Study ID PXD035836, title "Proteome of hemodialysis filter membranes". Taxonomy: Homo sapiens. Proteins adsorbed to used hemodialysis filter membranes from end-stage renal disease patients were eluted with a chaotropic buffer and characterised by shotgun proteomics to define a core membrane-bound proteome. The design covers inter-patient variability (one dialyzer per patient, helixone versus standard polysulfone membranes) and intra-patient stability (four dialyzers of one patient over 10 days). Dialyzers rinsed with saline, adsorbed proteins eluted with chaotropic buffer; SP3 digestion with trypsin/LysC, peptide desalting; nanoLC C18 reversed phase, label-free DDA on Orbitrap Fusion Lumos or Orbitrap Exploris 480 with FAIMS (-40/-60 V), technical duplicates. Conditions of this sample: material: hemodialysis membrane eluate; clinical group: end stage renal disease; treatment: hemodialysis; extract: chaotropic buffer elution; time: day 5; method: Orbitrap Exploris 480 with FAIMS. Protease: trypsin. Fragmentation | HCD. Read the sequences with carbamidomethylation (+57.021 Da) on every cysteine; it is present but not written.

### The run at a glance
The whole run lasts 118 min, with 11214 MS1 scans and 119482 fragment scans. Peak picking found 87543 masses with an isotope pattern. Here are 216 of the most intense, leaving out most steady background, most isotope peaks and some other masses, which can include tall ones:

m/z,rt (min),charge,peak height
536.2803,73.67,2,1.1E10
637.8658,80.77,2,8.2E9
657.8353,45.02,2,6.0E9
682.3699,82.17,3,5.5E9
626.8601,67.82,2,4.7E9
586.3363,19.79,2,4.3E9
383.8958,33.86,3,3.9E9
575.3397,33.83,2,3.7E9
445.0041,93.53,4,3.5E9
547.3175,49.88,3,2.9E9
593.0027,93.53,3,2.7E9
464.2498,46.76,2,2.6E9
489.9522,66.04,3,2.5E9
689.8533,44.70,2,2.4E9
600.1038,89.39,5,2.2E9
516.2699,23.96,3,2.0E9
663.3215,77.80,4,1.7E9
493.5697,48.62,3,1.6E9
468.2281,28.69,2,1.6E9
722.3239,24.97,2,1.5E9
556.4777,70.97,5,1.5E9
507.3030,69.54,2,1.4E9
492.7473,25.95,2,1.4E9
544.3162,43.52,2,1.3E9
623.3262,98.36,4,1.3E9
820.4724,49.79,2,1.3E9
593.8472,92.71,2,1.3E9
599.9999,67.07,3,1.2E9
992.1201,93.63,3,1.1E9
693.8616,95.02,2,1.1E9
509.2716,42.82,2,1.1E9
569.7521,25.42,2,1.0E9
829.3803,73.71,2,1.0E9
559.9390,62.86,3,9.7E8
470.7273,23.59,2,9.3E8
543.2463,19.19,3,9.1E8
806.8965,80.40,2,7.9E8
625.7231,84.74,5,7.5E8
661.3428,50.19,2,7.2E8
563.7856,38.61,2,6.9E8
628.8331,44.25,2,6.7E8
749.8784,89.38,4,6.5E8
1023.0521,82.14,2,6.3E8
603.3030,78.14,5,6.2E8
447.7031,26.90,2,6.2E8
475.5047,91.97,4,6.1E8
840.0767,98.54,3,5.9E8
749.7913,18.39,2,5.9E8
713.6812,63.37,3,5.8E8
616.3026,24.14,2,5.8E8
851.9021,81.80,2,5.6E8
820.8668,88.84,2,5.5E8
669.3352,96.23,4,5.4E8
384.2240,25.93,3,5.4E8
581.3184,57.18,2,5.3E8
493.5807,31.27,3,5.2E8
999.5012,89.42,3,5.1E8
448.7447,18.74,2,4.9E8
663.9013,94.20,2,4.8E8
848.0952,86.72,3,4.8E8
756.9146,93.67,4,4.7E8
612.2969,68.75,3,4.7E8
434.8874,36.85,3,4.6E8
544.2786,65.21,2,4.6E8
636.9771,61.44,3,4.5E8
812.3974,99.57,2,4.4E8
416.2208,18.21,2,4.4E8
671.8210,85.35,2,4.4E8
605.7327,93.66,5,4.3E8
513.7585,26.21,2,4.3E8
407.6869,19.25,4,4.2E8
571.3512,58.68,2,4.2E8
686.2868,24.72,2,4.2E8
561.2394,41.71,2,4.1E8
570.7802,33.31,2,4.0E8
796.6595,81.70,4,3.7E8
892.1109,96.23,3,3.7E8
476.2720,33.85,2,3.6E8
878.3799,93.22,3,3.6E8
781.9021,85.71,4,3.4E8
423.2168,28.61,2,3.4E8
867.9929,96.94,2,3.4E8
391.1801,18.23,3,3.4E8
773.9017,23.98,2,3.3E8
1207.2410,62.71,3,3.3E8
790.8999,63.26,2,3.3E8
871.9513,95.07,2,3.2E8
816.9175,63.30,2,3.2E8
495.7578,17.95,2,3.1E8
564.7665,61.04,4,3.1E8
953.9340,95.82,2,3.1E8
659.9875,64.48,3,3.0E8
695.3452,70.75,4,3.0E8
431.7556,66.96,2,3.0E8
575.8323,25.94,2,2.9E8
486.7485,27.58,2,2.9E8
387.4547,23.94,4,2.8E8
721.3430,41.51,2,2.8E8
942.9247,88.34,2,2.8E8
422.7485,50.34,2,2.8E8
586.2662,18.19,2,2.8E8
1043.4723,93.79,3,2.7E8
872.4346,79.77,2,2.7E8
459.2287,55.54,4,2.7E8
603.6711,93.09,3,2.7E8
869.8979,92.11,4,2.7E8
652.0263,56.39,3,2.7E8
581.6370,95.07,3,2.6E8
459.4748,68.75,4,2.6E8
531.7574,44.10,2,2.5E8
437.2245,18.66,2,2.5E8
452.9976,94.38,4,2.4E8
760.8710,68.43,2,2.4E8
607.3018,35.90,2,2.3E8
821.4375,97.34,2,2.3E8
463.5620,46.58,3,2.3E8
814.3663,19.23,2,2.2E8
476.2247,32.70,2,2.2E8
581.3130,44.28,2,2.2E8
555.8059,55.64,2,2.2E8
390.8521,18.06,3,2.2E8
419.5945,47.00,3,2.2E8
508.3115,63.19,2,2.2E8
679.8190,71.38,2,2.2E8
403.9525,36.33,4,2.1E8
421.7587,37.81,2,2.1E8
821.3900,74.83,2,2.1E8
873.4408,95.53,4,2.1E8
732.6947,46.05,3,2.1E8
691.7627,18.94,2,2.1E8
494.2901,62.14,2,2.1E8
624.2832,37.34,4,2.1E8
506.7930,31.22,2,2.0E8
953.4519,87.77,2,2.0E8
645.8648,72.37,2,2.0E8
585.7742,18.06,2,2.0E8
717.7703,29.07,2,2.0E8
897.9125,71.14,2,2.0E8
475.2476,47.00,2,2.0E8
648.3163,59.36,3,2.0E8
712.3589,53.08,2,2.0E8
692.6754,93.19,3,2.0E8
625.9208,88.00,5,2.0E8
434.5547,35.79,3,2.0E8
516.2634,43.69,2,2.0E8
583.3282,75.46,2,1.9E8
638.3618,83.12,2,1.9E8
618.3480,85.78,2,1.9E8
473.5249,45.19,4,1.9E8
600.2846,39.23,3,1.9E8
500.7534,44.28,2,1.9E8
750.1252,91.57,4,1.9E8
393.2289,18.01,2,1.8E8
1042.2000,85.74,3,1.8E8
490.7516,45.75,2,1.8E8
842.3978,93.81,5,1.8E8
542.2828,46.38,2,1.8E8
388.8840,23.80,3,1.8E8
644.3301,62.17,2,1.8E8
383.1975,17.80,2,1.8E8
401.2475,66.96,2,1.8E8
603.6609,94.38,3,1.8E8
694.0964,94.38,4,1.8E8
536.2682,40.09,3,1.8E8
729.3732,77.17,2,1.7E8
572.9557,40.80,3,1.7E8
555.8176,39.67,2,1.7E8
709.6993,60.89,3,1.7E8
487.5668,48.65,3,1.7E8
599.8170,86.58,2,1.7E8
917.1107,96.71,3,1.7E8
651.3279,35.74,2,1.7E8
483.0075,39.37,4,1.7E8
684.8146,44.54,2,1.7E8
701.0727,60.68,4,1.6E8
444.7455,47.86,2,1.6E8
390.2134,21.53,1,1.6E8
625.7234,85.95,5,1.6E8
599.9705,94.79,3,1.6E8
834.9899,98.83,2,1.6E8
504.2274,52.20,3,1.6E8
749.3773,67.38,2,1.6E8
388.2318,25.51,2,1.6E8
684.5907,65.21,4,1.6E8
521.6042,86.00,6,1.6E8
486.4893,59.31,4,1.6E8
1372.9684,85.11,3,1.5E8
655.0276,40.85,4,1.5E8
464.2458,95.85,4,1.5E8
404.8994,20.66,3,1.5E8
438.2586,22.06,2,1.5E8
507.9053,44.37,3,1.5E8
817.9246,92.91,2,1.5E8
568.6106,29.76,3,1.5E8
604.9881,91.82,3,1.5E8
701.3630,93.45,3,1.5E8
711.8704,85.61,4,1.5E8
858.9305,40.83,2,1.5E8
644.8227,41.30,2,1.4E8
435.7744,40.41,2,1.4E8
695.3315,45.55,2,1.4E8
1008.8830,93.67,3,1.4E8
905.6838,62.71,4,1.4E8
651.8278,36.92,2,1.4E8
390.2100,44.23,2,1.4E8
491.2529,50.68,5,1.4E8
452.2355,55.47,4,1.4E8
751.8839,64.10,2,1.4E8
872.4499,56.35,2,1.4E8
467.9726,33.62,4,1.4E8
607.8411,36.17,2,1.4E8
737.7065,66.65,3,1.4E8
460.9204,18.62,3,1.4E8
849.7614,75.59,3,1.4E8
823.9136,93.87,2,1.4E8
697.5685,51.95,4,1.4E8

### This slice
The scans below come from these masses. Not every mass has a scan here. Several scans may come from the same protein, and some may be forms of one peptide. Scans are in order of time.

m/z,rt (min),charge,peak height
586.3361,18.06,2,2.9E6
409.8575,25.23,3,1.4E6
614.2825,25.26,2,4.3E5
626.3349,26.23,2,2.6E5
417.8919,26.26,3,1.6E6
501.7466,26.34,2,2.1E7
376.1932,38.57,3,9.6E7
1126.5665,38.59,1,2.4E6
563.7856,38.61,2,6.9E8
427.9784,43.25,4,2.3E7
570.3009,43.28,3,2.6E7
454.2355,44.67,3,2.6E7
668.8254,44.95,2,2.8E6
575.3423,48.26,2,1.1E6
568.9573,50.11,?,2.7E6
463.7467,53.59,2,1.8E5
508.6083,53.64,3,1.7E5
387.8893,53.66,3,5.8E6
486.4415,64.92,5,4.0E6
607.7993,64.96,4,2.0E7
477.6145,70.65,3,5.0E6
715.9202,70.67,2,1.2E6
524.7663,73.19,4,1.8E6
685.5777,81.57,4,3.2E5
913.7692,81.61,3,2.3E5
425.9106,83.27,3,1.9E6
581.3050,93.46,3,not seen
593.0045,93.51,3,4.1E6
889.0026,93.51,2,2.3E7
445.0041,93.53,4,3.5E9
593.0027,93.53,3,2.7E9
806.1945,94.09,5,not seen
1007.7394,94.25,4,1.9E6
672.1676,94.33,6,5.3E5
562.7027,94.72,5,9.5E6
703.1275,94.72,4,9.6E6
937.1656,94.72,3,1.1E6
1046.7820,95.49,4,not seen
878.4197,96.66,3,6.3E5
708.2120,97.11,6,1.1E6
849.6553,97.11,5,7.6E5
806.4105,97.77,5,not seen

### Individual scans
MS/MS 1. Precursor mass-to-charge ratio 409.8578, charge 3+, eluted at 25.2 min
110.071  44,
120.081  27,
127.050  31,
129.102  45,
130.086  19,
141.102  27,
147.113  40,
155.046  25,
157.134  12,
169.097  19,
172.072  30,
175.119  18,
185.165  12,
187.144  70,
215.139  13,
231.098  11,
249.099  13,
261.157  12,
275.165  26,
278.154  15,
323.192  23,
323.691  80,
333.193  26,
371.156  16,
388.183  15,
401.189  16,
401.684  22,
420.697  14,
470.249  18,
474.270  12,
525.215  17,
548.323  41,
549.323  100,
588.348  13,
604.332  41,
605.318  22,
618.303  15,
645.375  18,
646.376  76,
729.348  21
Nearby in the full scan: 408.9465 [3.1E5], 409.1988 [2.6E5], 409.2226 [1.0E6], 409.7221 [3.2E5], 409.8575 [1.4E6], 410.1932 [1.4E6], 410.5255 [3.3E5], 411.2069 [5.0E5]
Rank 1: PASDQMQHWK, secure
Assigned peaks: 110.071 is imm. H, 129.102 is y(1)-H2O, 130.086 is y(1)-NH3, 141.102 is a(2), 147.113 is y(1), 169.097 is b(2), 333.193 is y(2), 371.156 is b(4), 420.697 is y(6)-NH3 2+, 470.249 is y(3), 729.348 is y(5)

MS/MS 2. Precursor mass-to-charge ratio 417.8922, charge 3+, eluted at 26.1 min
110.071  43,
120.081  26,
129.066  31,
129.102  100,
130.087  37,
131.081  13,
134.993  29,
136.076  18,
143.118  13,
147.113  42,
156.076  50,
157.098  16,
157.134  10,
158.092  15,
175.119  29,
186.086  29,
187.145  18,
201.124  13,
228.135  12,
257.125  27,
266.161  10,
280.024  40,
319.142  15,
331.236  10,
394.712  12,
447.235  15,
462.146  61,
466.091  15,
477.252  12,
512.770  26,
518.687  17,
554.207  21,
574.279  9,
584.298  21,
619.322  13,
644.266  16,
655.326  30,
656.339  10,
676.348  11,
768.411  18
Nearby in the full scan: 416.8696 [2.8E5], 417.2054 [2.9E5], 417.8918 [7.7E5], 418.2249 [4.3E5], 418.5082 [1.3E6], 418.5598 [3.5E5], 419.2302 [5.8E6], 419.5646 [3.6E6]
Rank 1: AGVANALAHKYH, secure
Assigned peaks: 110.071 is imm. H, 129.066 is b(2), 136.076 is imm. Y, 156.076 is y(1), 228.135 is b(3), 257.125 is internal ANA, 319.142 is y(2), 394.712 is b(9)-NH3 2+, 447.235 is y(3), 477.252 is y(8) 2+, 512.770 is y(9) 2+, 584.298 is y(4), 655.326 is y(5), 768.411 is y(6)

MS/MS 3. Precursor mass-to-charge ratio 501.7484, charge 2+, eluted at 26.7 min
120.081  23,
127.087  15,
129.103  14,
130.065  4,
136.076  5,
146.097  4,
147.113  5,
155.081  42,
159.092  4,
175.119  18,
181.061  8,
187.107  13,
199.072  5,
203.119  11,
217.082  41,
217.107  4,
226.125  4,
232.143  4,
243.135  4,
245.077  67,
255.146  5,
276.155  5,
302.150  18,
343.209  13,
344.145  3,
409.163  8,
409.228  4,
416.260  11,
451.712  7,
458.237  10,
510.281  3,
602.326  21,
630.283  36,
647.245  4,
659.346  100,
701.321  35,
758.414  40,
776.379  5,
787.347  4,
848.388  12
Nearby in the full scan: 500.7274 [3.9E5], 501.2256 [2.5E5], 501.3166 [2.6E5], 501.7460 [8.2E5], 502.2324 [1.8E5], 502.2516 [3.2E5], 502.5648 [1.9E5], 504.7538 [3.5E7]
Rank 1: DEVGGEALGR, secure
Assigned peaks: 175.119 is y(1), 217.082 is a(2), 232.143 is y(2), 245.077 is b(2), 344.145 is b(3), 416.260 is y(4), 602.326 is y(6), 659.346 is y(7), 758.414 is y(8)

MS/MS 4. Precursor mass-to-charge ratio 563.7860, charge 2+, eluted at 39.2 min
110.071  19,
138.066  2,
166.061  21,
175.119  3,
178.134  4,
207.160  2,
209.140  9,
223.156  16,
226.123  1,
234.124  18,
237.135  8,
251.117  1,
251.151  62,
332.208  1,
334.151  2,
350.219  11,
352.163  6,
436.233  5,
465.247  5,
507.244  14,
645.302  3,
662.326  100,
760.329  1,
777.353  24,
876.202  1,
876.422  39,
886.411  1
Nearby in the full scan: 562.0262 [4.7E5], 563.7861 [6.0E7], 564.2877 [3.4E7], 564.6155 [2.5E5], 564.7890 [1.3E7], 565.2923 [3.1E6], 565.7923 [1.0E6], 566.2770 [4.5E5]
Rank 1: LHVDPENFR, secure
Assigned peaks: 110.071 is imm. H, 175.119 is y(1), 209.140 is internal HV-CO, 223.156 is a(2), 237.135 is internal HV, 251.151 is b(2), 332.208 is b(3)-H2O, 350.219 is b(3), 352.163 is internal HVD, 436.233 is y(3), 465.247 is b(4), 507.244 is y(8) 2+, 645.302 is y(5)-NH3, 662.326 is y(5), 760.329 is y(6)-NH3, 777.353 is y(6), 876.422 is y(7)

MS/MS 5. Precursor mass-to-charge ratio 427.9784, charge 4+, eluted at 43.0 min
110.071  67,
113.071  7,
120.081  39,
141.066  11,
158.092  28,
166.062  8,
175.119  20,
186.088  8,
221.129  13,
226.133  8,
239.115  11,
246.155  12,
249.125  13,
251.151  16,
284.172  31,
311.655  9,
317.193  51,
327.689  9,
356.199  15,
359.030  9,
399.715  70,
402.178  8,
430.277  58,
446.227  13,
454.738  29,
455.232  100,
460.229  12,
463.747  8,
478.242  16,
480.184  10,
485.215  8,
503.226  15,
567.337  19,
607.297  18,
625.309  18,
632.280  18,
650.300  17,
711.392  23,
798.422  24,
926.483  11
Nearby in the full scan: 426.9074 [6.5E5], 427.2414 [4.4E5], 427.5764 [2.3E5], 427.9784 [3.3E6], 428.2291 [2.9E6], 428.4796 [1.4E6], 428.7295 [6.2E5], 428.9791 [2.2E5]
Rank 1: NAIHTFVQSGSHLAAR, secure
Assigned peaks: 110.071 is imm. H, 120.081 is imm. F, 158.092 is a(2), 175.119 is y(1), 186.088 is b(2), 221.129 is internal TF-CO, 239.115 is internal HT, 246.155 is y(2), 249.125 is internal TF, 251.151 is internal IH, 284.172 is y(5) 2+, 317.193 is y(3), 327.689 is y(6) 2+, 356.199 is y(7) 2+, 399.715 is y(8) 2+, 430.277 is y(4), 454.738 is y(9)-H2O 2+, 455.232 is y(9)-NH3 2+, 463.747 is y(9) 2+, 567.337 is y(5), 711.392 is y(7), 798.422 is y(8), 926.483 is y(9)

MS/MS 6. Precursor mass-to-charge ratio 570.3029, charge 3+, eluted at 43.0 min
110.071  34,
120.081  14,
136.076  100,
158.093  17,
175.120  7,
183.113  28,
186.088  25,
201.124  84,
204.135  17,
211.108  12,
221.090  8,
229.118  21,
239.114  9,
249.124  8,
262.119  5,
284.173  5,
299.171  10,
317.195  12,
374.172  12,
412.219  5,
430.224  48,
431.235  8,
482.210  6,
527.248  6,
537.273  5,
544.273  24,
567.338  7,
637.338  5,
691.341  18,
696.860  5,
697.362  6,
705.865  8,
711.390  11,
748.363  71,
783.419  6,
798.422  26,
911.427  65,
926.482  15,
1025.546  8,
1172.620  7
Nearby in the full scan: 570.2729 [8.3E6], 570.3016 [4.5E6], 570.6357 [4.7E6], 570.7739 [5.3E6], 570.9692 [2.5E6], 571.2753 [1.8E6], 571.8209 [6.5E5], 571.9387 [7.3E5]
Same neutral mass as scan 5, at another charge and at about the same time. The peaks in common include scan 5's b(2), y(1), y(3), y(5), y(5) 2+, y(7), y(8) and y(9).
Rank 1: NAIHTFVQSGSHLAAR, secure
Assigned peaks: 110.071 is imm. H, 120.081 is imm. F, 158.093 is a(2), 175.120 is y(1), 186.088 is b(2), 284.173 is y(5) 2+, 299.171 is b(3), 317.195 is y(3), 537.273 is b(5), 567.338 is y(5), 637.338 is y(12) 2+, 696.860 is b(13) 2+, 697.362 is y(13)-NH3 2+, 705.865 is y(13) 2+, 711.390 is y(7), 783.419 is b(7), 798.422 is y(8), 926.482 is y(9), 1025.546 is y(10), 1172.620 is y(11)

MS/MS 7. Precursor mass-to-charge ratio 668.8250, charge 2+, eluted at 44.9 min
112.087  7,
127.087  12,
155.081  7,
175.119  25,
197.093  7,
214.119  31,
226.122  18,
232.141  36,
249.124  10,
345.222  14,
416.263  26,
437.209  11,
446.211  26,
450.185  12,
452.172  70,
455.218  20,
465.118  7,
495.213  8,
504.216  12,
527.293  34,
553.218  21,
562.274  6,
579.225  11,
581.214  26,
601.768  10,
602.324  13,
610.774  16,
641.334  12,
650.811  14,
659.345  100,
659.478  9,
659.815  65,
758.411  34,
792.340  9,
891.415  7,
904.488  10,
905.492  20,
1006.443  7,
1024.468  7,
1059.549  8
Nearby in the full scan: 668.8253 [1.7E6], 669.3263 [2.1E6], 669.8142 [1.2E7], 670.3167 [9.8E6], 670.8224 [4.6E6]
Against scan 3, this peptide measures about 334.15 Da heavier. The peaks in common include scan 3's y(1), y(2), y(4), y(6), y(7) and y(8).
Rank 1: VNVDEVGGEALGR + a sodium ion in place of a proton (+21.982 Da) (site open), probable
Assigned peaks: 112.087 is imm. R-NH3, 175.119 is y(1), 197.093 is b(2)-NH3, 214.119 is b(2), 232.141 is y(2), 345.222 is y(3), 416.263 is y(4), 446.211 is y(9)-H2O 2+, 455.218 is y(9) 2+, 504.216 is y(10)-NH3 2+, 527.293 is y(5)-H2O, 562.274 is y(11) 2+, 602.324 is y(6), 610.774 is y(12)-NH3 2+, 641.334 is y(7)-H2O, 659.345 is y(7), 659.815 is prec-H2O 2+, 758.411 is y(8), 792.340 is b(8), 891.415 is y(9)-H2O, 1006.443 is y(10)-H2O, 1024.468 is y(10)

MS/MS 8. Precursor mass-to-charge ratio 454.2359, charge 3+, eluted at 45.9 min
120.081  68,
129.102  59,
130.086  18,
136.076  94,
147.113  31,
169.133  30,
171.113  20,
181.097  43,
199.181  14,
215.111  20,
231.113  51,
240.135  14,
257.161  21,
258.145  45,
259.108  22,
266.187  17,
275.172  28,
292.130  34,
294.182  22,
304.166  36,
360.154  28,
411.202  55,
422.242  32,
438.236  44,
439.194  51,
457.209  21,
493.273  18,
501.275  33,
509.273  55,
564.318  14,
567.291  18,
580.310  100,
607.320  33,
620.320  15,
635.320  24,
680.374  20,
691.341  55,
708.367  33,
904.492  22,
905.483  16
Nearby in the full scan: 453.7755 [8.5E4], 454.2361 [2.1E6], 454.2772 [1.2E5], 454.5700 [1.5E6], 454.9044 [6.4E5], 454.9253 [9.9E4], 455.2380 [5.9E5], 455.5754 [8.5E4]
Rank 1: (-18.01)-EFTPPVQAAYQK, favoured
Assigned peaks: 120.081 is imm. F, 129.102 is y(1)-H2O, 130.086 is y(1)-NH3, 136.076 is imm. Y, 147.113 is y(1), 231.113 is a(2), 257.161 is y(2)-H2O, 258.145 is y(2)-NH3, 259.108 is b(2), 275.172 is y(2), 292.130 is internal YQ, 294.182 is internal PPV, 360.154 is b(3), 422.242 is internal PPVQ, 438.236 is y(3), 439.194 is b(4)-H2O, 457.209 is b(4), 501.275 is y(9) 2+, 509.273 is y(4), 564.318 is internal PPVQAA, 580.310 is y(5), 635.320 is b(6)-H2O, 691.341 is y(6)-NH3, 708.367 is y(6), 904.492 is y(8)

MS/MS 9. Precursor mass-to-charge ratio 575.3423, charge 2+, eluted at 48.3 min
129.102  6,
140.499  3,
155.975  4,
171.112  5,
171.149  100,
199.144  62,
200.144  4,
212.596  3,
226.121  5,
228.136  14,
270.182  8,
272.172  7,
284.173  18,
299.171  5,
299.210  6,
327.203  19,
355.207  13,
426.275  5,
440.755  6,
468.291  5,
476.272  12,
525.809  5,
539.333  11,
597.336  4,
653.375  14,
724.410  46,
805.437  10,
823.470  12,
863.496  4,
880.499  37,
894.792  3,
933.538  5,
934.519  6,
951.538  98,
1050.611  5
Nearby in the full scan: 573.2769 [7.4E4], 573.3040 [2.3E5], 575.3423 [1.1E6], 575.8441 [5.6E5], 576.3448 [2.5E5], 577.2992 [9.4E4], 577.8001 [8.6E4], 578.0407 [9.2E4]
Rank 1: VVAGVANALAHK, secure
Assigned peaks: 129.102 is y(1)-H2O, 171.112 is internal VA, 171.149 is a(2), 199.144 is b(2), 228.136 is internal VAG, 270.182 is b(3), 284.173 is y(2), 299.171 is internal NAL, 299.210 is a(4), 327.203 is b(4), 355.207 is y(3), 426.275 is b(5), 440.755 is y(9) 2+, 468.291 is y(4), 476.272 is y(10) 2+, 525.809 is y(11) 2+, 539.333 is y(5), 653.375 is y(6), 724.410 is y(7), 823.470 is y(8), 880.499 is y(9), 934.519 is y(10)-NH3, 951.538 is y(10), 1050.611 is y(11)

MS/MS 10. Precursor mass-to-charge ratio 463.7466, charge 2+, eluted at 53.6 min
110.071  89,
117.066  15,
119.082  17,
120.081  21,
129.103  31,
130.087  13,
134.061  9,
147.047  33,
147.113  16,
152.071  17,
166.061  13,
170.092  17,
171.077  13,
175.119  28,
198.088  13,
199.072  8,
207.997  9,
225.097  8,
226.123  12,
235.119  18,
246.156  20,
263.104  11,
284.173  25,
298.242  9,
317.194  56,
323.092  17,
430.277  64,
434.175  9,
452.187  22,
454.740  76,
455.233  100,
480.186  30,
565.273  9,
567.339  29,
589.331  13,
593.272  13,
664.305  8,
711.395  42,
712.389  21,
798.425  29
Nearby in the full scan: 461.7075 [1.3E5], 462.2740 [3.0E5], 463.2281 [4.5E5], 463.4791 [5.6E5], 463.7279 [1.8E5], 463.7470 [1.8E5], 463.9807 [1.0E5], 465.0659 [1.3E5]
Compared with scan 5, the neutral mass is about 782.41 Da lighter. Shared peaks include scan 5's y(1), y(2), y(3), y(4), y(5), y(5) 2+, y(7) and y(8).
Rank 1: QSGSHLAAR, secure
Assigned peaks: 110.071 is imm. H, 175.119 is y(1), 198.088 is b(2)-H2O, 199.072 is b(2)-NH3, 225.097 is internal SH, 246.156 is y(2), 284.173 is y(5) 2+, 317.194 is y(3), 430.277 is y(4), 454.740 is prec-H2O 2+, 455.233 is prec-NH3 2+, 480.186 is b(5)-NH3, 567.339 is y(5), 593.272 is b(6)-NH3, 664.305 is b(7)-NH3, 711.395 is y(7), 798.425 is y(8)

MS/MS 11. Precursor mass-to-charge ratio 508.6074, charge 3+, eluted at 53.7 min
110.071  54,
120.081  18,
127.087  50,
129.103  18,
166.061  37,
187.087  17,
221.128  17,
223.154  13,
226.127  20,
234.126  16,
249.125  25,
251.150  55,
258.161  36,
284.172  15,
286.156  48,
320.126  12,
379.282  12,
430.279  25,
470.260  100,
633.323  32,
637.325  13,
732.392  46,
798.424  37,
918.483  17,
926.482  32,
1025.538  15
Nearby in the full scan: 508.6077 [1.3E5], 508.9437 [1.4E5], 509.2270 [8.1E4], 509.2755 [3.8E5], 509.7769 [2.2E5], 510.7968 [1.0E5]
Relative to scan 5, the neutral mass is about 185.08 Da lighter. Recurring here: that scan's y(4), y(5) 2+, y(8) and y(9).
Rank 1: IHTFVQSGSHLAAR, probable
Assigned peaks: 110.071 is imm. H, 120.081 is imm. F, 223.154 is a(2), 251.150 is b(2), 284.172 is y(5) 2+, 430.279 is y(4), 637.325 is y(12) 2+, 798.424 is y(8), 926.482 is y(9), 1025.538 is y(10)

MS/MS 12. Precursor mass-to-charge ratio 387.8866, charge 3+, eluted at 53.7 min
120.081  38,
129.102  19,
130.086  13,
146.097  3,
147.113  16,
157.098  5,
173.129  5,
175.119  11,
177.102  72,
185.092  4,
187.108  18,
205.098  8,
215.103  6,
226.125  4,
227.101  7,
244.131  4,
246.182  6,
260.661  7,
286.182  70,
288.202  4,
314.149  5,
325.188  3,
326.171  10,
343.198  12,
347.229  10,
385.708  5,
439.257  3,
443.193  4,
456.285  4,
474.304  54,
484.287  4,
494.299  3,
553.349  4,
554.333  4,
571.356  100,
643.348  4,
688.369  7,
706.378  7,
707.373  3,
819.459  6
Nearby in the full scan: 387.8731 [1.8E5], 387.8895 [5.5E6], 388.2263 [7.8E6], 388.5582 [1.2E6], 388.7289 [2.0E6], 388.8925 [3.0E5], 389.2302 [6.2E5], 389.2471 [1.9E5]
Rank 1: KDVLET(-18.01)FTVK, uncertain; KDVLE(-18.01)TFTVK, outside chance
Assigned peaks under the best match: 120.081 is imm. F, 129.102 is y(1)-H2O, 130.086 is y(1)-NH3, 147.113 is y(1), 227.101 is b(2)-NH3, 244.131 is b(2), 246.182 is y(2), 325.188 is b(3)-H2O, 326.171 is b(3)-NH3, 343.198 is b(3), 347.229 is y(3), 439.257 is b(4)-NH3, 456.285 is b(4), 494.299 is y(4), 688.369 is y(6)-H2O, 706.378 is y(6), 819.459 is y(7)

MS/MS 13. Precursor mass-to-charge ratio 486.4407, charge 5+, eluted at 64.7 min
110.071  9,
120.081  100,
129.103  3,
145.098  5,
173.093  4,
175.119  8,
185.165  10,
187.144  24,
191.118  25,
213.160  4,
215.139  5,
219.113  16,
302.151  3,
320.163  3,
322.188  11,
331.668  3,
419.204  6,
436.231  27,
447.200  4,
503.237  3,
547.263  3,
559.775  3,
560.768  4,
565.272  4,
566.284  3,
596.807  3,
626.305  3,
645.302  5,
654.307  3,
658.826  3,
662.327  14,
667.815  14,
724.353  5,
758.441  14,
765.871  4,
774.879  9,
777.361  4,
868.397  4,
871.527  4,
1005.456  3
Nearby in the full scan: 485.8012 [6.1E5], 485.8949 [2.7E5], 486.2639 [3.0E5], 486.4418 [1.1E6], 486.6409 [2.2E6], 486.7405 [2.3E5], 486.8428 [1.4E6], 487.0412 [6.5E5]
Compared with scan 4, this peptide measures about 1301.61 Da heavier. Shared peaks include scan 4's y(1), y(3), y(5) and y(6).
Rank 1: FATLSELHCDKLHVDPENFR, probable
Assigned peaks: 110.071 is imm. H, 120.081 is imm. F, 145.098 is internal AT-CO, 173.093 is internal AT, 175.119 is y(1), 187.144 is internal TL-CO, 191.118 is a(2), 215.139 is internal TL, 219.113 is b(2), 302.151 is b(3)-H2O, 320.163 is b(3), 322.188 is y(2), 331.668 is y(5) 2+, 419.204 is y(3)-NH3, 436.231 is y(3), 547.263 is y(4)-H2O, 565.272 is y(4), 645.302 is y(5)-NH3, 662.327 is y(5), 777.361 is y(6)

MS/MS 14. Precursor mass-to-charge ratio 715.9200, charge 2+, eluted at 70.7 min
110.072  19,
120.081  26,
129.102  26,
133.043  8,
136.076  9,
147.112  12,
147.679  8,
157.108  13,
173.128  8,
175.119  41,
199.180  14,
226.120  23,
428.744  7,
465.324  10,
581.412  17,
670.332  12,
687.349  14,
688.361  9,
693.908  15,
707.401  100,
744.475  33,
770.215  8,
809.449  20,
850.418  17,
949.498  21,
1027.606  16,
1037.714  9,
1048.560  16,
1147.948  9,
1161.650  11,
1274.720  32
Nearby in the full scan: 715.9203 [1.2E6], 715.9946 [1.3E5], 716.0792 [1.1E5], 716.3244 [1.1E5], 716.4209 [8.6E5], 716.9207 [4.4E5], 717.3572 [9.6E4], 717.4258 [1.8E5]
Rank 1: RLLVVYPWTQR, secure
Assigned peaks: 136.076 is imm. Y, 157.108 is y(1)-H2O, 175.119 is y(1), 465.324 is b(4)-NH3, 581.412 is b(5), 670.332 is y(5)-NH3, 687.349 is y(5), 707.401 is prec-NH3 2+, 744.475 is b(6), 850.418 is y(6), 949.498 is y(7), 1027.606 is b(8), 1048.560 is y(8), 1161.650 is y(9), 1274.720 is y(10)

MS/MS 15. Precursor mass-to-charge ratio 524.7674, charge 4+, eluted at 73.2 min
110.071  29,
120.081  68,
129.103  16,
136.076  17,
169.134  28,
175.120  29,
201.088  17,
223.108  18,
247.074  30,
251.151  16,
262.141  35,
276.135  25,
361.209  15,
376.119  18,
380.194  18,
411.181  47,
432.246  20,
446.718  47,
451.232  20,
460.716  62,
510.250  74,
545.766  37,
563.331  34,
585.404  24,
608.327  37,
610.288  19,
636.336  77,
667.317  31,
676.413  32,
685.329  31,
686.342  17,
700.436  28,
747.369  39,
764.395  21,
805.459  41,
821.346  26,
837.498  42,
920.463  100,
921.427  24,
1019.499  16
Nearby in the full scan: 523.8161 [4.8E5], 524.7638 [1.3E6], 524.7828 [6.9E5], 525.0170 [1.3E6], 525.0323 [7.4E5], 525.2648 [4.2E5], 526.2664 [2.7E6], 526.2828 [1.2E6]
Rank 1: DRHPEEGVVAELQGFAVDK, secure
Assigned peaks: 110.071 is imm. H, 120.081 is imm. F, 129.103 is y(1)-H2O, 201.088 is internal AE, 262.141 is y(2), 276.135 is internal GFA, 361.209 is y(3), 411.181 is b(7) 2+, 432.246 is y(4), 460.716 is b(8) 2+, 510.250 is b(9) 2+, 545.766 is b(10) 2+, 610.288 is b(11) 2+, 636.336 is y(6), 747.369 is y(7)-NH3, 764.395 is y(7), 821.346 is b(7), 1019.499 is b(9)
Looks chimeric with: LHEAFSPVSYQHDLALLR (4+, m/z 524.78): 175.120 is y(1), 251.151 is b(2), 380.194 is b(3), 451.232 is b(4), 685.329 is b(6), 700.436 is y(6), 837.498 is y(7)

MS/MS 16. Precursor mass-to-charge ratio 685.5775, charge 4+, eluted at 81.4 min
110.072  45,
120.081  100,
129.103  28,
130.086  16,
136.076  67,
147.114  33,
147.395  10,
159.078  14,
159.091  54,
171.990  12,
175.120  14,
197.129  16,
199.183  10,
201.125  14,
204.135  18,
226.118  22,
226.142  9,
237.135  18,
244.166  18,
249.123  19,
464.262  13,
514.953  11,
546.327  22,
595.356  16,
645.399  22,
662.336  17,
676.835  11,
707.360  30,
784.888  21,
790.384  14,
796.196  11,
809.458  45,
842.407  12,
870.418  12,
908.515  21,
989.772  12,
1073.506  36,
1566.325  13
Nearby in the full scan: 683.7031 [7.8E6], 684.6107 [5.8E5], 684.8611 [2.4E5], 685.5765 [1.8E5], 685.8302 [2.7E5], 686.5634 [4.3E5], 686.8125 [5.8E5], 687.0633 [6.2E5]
Rank 1: HVNLQDYWDPDHSSDVWVNTLAK, probable
Assigned peaks: 110.072 is imm. H, 129.103 is y(1)-H2O, 130.086 is y(1)-NH3, 136.076 is imm. Y, 147.114 is y(1), 159.091 is imm. W, 201.125 is y(2)-NH3, 237.135 is b(2), 464.262 is b(4), 546.327 is y(5), 645.399 is y(6), 707.360 is b(6), 784.888 is y(14) 2+, 842.407 is y(15) 2+, 870.418 is b(7)

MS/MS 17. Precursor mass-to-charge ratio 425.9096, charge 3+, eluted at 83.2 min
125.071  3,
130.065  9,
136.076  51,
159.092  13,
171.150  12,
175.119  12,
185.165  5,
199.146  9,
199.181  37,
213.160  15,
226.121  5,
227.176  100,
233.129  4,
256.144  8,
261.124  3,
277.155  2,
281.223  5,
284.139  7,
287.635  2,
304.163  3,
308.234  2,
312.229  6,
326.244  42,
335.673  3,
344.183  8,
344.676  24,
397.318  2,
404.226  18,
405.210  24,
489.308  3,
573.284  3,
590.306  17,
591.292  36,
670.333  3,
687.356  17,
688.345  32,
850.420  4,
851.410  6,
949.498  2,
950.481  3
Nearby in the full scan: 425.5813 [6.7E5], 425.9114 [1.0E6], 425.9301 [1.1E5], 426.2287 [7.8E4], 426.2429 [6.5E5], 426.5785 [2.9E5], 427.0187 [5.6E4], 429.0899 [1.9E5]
Rank 1: LLVVYPWTQ(+0.98)R, secure
Assigned peaks: 136.076 is imm. Y, 159.092 is imm. W, 171.150 is internal VV-CO, 175.119 is y(1), 185.165 is internal LV-CO, 199.146 is internal VV, 199.181 is a(2), 213.160 is internal LV, 227.176 is b(2), 233.129 is internal YP-CO, 256.144 is internal PW-CO, 261.124 is internal YP, 284.139 is internal PW, 287.635 is y(4)-NH3 2+, 304.163 is y(2), 308.234 is b(3)-H2O, 312.229 is internal LVV, 326.244 is b(3), 335.673 is y(5)-H2O 2+, 344.676 is y(5) 2+, 405.210 is y(3), 573.284 is y(4)-H2O, 591.292 is y(4), 670.333 is y(5)-H2O, 688.345 is y(5), 851.410 is y(6), 950.481 is y(7)

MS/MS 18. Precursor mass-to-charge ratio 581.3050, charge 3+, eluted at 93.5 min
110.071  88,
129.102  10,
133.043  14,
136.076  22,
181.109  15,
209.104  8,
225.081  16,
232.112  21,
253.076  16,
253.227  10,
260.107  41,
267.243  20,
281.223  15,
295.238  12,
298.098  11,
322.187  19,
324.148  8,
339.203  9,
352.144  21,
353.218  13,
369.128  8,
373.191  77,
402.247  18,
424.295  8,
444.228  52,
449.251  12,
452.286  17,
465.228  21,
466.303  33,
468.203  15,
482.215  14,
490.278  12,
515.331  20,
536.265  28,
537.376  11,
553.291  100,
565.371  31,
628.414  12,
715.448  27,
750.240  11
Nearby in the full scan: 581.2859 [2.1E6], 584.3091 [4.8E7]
Rank 1: FKPGYLEATLNWFR, outside chance; KRM(+15.99)GPGAASGGERPNLK, outside chance
Assigned peaks under the best match: 136.076 is imm. Y, 322.187 is y(2)

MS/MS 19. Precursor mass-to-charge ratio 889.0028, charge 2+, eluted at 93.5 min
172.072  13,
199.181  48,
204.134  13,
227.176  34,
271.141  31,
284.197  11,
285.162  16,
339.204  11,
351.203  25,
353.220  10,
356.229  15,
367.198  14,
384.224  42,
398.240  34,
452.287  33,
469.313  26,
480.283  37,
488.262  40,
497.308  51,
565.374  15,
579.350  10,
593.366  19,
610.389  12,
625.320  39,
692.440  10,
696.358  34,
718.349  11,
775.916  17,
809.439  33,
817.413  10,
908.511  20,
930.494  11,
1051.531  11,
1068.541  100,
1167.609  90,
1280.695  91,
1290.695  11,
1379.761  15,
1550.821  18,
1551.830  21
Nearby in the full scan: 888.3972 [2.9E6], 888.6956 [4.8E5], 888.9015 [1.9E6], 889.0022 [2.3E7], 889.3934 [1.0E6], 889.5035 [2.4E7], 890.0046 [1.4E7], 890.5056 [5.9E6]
Rank 1: LLGNVLVCVLAHHFGK, secure
Assigned peaks: 172.072 is internal GN, 199.181 is a(2), 204.134 is y(2), 227.176 is b(2), 271.141 is internal GNV, 284.197 is b(3), 351.203 is y(3), 384.224 is internal LGNV, 398.240 is b(4), 469.313 is a(5), 480.283 is b(5)-NH3, 488.262 is y(4), 497.308 is b(5), 593.366 is b(6)-NH3, 610.389 is b(6), 625.320 is y(5), 692.440 is b(7)-NH3, 696.358 is y(6), 775.916 is y(14) 2+, 809.439 is y(7), 908.511 is y(8), 1068.541 is y(9), 1167.609 is y(10), 1280.695 is y(11), 1379.761 is y(12), 1550.821 is y(14), 1551.830 is y(14) isotope

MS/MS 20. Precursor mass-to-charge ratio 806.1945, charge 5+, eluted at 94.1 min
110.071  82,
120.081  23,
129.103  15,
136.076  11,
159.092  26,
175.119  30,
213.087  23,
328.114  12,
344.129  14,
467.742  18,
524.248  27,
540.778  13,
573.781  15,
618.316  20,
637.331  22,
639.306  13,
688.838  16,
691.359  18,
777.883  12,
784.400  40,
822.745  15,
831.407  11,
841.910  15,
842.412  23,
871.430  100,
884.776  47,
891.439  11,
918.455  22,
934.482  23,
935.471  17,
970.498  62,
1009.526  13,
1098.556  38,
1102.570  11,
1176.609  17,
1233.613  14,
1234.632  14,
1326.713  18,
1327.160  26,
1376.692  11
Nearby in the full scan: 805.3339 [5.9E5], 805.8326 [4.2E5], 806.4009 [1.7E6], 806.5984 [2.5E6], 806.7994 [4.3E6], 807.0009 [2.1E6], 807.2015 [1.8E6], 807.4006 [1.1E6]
Rank 1: unassigned

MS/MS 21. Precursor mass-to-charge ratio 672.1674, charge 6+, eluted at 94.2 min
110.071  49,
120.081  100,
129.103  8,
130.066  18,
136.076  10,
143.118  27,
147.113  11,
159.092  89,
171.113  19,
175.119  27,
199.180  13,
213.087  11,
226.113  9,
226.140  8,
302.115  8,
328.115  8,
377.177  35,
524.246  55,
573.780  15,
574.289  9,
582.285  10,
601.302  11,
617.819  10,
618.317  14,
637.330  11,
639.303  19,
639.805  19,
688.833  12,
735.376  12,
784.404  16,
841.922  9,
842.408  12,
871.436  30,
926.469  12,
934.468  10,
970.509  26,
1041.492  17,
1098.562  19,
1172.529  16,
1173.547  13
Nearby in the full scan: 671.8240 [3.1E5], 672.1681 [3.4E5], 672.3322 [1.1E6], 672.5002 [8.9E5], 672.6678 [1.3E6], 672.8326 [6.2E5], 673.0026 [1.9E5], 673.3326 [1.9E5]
Rank 1: NPQTHLKDPDMVWDFWSLRPESLHQVSFLFSDR, probable
Assigned peaks: 110.071 is imm. H, 120.081 is imm. F, 159.092 is imm. W, 175.119 is y(1), 213.087 is internal DP, 302.115 is internal WD, 328.115 is internal DPD, 377.177 is y(3), 524.246 is y(4), 573.780 is b(10) 2+, 618.317 is y(10) 2+, 637.330 is y(5), 639.303 is b(11) 2+, 639.805 is b(11) 2+ isotope, 688.833 is b(12) 2+, 735.376 is y(18) 3+, 784.404 is y(6), 871.436 is y(7), 934.468 is b(8), 970.509 is y(8), 1098.562 is y(9)

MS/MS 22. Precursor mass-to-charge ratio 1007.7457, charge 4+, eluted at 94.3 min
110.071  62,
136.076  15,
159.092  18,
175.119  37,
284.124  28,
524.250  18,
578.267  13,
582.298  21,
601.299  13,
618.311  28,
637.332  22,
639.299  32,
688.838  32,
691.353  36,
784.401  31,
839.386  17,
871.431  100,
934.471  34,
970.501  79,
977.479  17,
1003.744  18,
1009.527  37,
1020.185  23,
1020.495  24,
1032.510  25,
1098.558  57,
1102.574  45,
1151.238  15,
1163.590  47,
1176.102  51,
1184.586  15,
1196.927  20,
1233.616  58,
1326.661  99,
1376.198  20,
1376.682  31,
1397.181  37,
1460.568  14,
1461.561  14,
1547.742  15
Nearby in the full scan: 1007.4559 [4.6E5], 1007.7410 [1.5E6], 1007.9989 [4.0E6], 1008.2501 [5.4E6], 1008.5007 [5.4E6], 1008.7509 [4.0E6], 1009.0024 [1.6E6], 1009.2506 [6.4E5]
The same neutral mass as scan 21, in a different charge state and at about the same time. Recurring here: scan 21's y(1), y(4), y(5), y(6), y(7), y(8), y(9) and y(10) 2+.
Rank 1: NPQTHLKDPDMVWDFWSLRPESLHQVSFLFSDR, secure
Assigned peaks: 110.071 is imm. H, 159.092 is imm. W, 175.119 is y(1), 524.250 is y(4), 578.267 is b(5), 618.311 is y(10) 2+, 637.332 is y(5), 639.299 is b(11) 2+, 688.838 is b(12) 2+, 691.353 is b(6), 784.401 is y(6), 839.386 is b(14) 2+, 871.431 is y(7), 934.471 is b(8), 970.501 is y(8), 977.479 is b(24) 3+, 1009.527 is y(17) 2+, 1098.558 is y(9), 1102.574 is y(18) 2+, 1176.102 is y(19) 2+, 1233.616 is y(20) 2+, 1326.661 is y(21) 2+, 1376.198 is y(22) 2+, 1376.682 is b(12), 1397.181 is b(23) 2+, 1547.742 is y(25) 2+

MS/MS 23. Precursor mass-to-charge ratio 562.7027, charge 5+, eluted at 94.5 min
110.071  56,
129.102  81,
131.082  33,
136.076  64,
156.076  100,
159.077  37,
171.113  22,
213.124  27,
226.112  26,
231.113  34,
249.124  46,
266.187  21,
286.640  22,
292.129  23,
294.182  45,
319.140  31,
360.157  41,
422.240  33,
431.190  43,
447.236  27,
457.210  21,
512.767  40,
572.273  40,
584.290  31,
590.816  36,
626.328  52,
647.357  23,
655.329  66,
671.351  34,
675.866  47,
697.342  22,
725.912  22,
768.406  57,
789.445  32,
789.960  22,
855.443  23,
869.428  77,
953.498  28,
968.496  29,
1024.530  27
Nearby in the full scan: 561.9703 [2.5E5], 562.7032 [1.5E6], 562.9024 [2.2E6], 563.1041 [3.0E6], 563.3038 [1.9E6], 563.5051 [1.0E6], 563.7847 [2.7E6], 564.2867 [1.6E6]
Against scan 2, this peptide measures about 1557.82 Da heavier. Shared peaks include that scan's y(1), y(2), y(3), y(4), y(5), y(6) and y(9) 2+.
Rank 1: EFTPPVQAAYQKVVAGVANALAHKYH, secure
Assigned peaks: 110.071 is imm. H, 136.076 is imm. Y, 156.076 is y(1), 171.113 is internal VA, 249.124 is a(2), 292.129 is internal YQ, 294.182 is internal PPV, 319.140 is y(2), 360.157 is b(3)-H2O, 422.240 is internal PPVQ, 447.236 is y(3), 457.210 is b(4)-H2O, 512.767 is y(9) 2+, 572.273 is b(5), 584.290 is y(4), 590.816 is y(11) 2+, 626.328 is y(12) 2+, 647.357 is y(18) 3+, 655.329 is y(5), 671.351 is b(6), 675.866 is y(13) 2+, 768.406 is y(6), 789.445 is y(15) 2+, 953.498 is y(8), 1024.530 is y(9)

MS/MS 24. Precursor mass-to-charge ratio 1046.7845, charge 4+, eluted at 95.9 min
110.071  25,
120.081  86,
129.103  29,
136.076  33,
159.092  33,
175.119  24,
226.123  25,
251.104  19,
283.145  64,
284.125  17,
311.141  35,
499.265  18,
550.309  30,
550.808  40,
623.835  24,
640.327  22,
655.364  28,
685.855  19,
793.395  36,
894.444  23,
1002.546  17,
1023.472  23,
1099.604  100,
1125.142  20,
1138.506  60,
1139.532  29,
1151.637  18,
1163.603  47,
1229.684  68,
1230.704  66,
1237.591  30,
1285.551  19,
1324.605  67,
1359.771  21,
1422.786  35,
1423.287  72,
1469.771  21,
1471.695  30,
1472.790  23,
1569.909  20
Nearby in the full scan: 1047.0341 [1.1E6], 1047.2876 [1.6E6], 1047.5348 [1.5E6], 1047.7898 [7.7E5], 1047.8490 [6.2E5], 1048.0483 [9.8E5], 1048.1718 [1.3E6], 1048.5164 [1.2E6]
Rank 1: FYTEDGNWDLVGNNTPIFFIRDPILFPSFIHSQKR, probable
Assigned peaks: 110.071 is imm. H, 120.081 is imm. F, 136.076 is imm. Y, 159.092 is imm. W, 175.119 is y(1), 283.145 is a(2), 311.141 is b(2), 550.309 is y(9) 2+, 550.808 is y(9) 2+ isotope, 623.835 is y(10) 2+, 655.364 is y(5), 1002.546 is y(8), 1099.604 is y(9), 1229.684 is y(20) 2+, 1359.771 is y(11), 1422.786 is y(24) 2+, 1423.287 is y(24) 2+ isotope, 1569.909 is y(13)
Looks chimeric with: KDPEGLFLQDNIVAEFSVDETGQMSATAK (3+, m/z 1047.51): 793.395 is y(8), 894.444 is y(9), 1138.506 is y(11), 1324.605 is y(13), 1469.771 is b(13)

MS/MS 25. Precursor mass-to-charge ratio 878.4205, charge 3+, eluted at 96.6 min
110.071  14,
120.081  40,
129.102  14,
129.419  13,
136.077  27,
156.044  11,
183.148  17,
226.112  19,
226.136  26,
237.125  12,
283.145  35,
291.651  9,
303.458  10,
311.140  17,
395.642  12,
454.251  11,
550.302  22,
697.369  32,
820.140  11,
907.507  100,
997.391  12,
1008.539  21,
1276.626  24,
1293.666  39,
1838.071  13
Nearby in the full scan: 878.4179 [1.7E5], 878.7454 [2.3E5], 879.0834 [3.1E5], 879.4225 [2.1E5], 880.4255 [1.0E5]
Rank 1: FYTEDGNWDLVGNNTPIFFIRD, probable
Assigned peaks: 120.081 is imm. F, 136.077 is imm. Y, 283.145 is a(2), 311.140 is b(2), 454.251 is y(7) 2+, 550.302 is y(4), 697.369 is y(5), 907.507 is y(7), 1276.626 is y(11)-NH3, 1293.666 is y(11)

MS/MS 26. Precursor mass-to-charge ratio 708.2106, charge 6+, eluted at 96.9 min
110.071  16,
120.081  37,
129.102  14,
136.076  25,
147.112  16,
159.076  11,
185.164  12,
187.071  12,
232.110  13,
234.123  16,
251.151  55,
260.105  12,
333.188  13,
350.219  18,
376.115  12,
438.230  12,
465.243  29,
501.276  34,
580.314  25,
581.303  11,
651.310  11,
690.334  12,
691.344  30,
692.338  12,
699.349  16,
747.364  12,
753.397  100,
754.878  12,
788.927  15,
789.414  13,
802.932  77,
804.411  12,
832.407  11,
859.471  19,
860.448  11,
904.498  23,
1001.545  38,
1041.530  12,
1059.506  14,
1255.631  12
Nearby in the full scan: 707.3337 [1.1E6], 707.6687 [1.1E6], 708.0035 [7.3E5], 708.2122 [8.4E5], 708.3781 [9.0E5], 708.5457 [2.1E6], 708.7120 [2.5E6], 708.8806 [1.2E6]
Against scan 4, this peptide measures about 3117.66 Da heavier. Shared peaks include scan 4's b(2), b(3) and b(4).
Rank 1: LHVDPENFRLLGNVLVCVLAHHFGKEFTPPVQAAYQK, probable
Assigned peaks: 110.071 is imm. H, 120.081 is imm. F, 129.102 is y(1)-H2O, 136.076 is imm. Y, 147.112 is y(1), 232.110 is internal VC-CO, 251.151 is b(2), 260.105 is internal VC, 350.219 is b(3), 438.230 is y(3), 465.243 is b(4), 501.276 is y(9) 2+, 580.314 is y(5), 691.344 is b(6), 753.397 is b(13) 2+, 802.932 is b(14) 2+, 859.471 is b(15) 2+, 904.498 is y(8), 1001.545 is y(9), 1255.631 is y(22)-NH3 2+

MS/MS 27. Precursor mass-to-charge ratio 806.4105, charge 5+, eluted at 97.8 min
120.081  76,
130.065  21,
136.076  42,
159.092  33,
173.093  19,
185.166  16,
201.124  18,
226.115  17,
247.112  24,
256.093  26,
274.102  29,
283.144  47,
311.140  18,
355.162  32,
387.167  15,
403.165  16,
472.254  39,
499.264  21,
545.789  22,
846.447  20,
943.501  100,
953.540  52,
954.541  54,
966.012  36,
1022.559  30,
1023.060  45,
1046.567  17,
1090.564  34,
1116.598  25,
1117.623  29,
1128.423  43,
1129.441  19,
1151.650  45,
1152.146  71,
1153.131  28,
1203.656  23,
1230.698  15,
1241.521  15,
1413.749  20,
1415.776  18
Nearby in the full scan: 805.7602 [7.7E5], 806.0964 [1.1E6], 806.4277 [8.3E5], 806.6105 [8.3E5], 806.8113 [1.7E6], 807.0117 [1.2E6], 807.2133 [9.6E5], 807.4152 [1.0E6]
Relative to scan 24, the neutral mass is about 156.09 Da lighter. The peaks in common include scan 24's b(2). Moved by the same mass, divided by the ion's charge: scan 24's y(5) to 499.264 (y(4) here), y(8) to 846.447 (y(7) here), y(9) to 943.501 (y(8) here), y(9) 2+ to 472.254 (y(8) 2+ here), y(10) 2+ to 545.789 (y(9) 2+ here).
Rank 1: FYTEDGNWDLVGNNTPIFFIRDPILFPSFIHSQK, probable
Assigned peaks: 120.081 is imm. F, 136.076 is imm. Y, 159.092 is imm. W, 173.093 is y(3)-NH3 2+, 283.144 is a(2), 311.140 is b(2), 472.254 is y(8) 2+, 499.264 is y(4), 545.789 is y(9) 2+, 846.447 is y(7), 943.501 is y(8), 1046.567 is y(17) 2+, 1090.564 is y(9), 1128.423 is b(9), 1151.650 is y(19) 2+, 1152.146 is y(19) 2+ isotope, 1203.656 is y(10), 1241.521 is b(10)

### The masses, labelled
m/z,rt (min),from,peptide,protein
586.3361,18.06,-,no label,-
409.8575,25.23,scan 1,PASDQMQHWK,CAT
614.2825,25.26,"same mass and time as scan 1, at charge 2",PASDQMQHWK,CAT
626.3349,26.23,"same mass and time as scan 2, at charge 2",AGVANALAHKYH,HBB (or a close relative)
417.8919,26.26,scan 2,AGVANALAHKYH,HBB (or a close relative)
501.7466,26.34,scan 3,DEVGGEALGR,HBB (or a close relative)
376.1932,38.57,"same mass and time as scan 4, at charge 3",LHVDPENFR,HBB (or a close relative)
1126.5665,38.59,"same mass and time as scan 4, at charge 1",LHVDPENFR,HBB (or a close relative)
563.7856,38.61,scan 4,LHVDPENFR,HBB (or a close relative)
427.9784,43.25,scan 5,NAIHTFVQSGSHLAAR,CAT
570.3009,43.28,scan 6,NAIHTFVQSGSHLAAR,CAT
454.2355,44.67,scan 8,(-18.01)-EFTPPVQAAYQK (uncertain),"HBB (or a close relative), if the peptide is right"
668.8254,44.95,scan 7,"VNVDEVGGEALGR, carrying a sodium ion in place of a proton (+21.982 Da) at an undetermined site",HBB (or a close relative)
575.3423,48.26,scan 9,VVAGVANALAHK,HBB (or a close relative)
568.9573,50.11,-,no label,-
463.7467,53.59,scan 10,QSGSHLAAR,CAT
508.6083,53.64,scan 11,IHTFVQSGSHLAAR,CAT
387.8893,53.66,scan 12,KDVLET(-18.01)FTVK (site uncertain),CD9
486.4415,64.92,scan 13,FATLSELHCDKLHVDPENFR,HBB (or a close relative)
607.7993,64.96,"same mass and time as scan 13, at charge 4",FATLSELHCDKLHVDPENFR,HBB (or a close relative)
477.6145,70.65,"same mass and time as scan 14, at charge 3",RLLVVYPWTQR,HBB (or a close relative)
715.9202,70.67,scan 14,RLLVVYPWTQR,HBB (or a close relative)
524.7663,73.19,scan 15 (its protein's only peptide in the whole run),DRHPEEGVVAELQGFAVDK,CMTM5 (rests on one peptide)
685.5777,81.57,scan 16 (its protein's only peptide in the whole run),HVNLQDYWDPDHSSDVWVNTLAK,C3orf85 (rests on one peptide)
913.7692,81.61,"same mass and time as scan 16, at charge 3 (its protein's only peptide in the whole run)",HVNLQDYWDPDHSSDVWVNTLAK,C3orf85 (rests on one peptide)
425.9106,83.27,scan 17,LLVVYPWTQ(+0.98)R,HBB (or a close relative)
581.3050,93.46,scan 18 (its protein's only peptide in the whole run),FKPGYLEATLNWFR (only a guess),"PPA2, if the peptide is right (rests on one peptide)"
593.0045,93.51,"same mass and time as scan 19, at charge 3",LLGNVLVCVLAHHFGK,HBB (or a close relative)
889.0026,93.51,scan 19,LLGNVLVCVLAHHFGK,HBB (or a close relative)
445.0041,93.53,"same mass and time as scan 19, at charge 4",LLGNVLVCVLAHHFGK,HBB (or a close relative)
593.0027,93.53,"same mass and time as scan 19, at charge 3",LLGNVLVCVLAHHFGK,HBB (or a close relative)
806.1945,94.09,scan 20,no label,-
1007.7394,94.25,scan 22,NPQTHLKDPDMVWDFWSLRPESLHQVSFLFSDR,CAT
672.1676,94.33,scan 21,NPQTHLKDPDMVWDFWSLRPESLHQVSFLFSDR,CAT
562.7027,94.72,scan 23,EFTPPVQAAYQKVVAGVANALAHKYH,HBB (or a close relative)
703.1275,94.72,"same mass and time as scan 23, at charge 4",EFTPPVQAAYQKVVAGVANALAHKYH,HBB (or a close relative)
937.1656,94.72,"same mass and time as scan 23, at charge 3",EFTPPVQAAYQKVVAGVANALAHKYH,HBB (or a close relative)
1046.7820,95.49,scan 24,FYTEDGNWDLVGNNTPIFFIRDPILFPSFIHSQKR,CAT
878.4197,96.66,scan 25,FYTEDGNWDLVGNNTPIFFIRD,CAT
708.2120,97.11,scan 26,LHVDPENFRLLGNVLVCVLAHHFGKEFTPPVQAAYQK,HBB (or a close relative)
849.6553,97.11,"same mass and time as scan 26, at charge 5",LHVDPENFRLLGNVLVCVLAHHFGKEFTPPVQAAYQK,HBB (or a close relative)
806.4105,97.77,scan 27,FYTEDGNWDLVGNNTPIFFIRDPILFPSFIHSQK,CAT

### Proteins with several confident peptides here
- Scans 1, 5, 6, 10, 11, 21, 22, 24, 25 and 27: 8 peptides of Catalase (CAT, P04040). These scans cover residues 7-16, 136-203 and 507-522 of its 527 residues.
- Scans 2, 3, 4, 7, 9, 13, 14, 17, 19, 23 and 26: 11 peptides of Hemoglobin subunit beta (HBB, P68871). These scans cover residues 19-41 and 86-147 of its 147 residues. 5 of the peptides could also come from a close relative. Scan 8 may belong here too.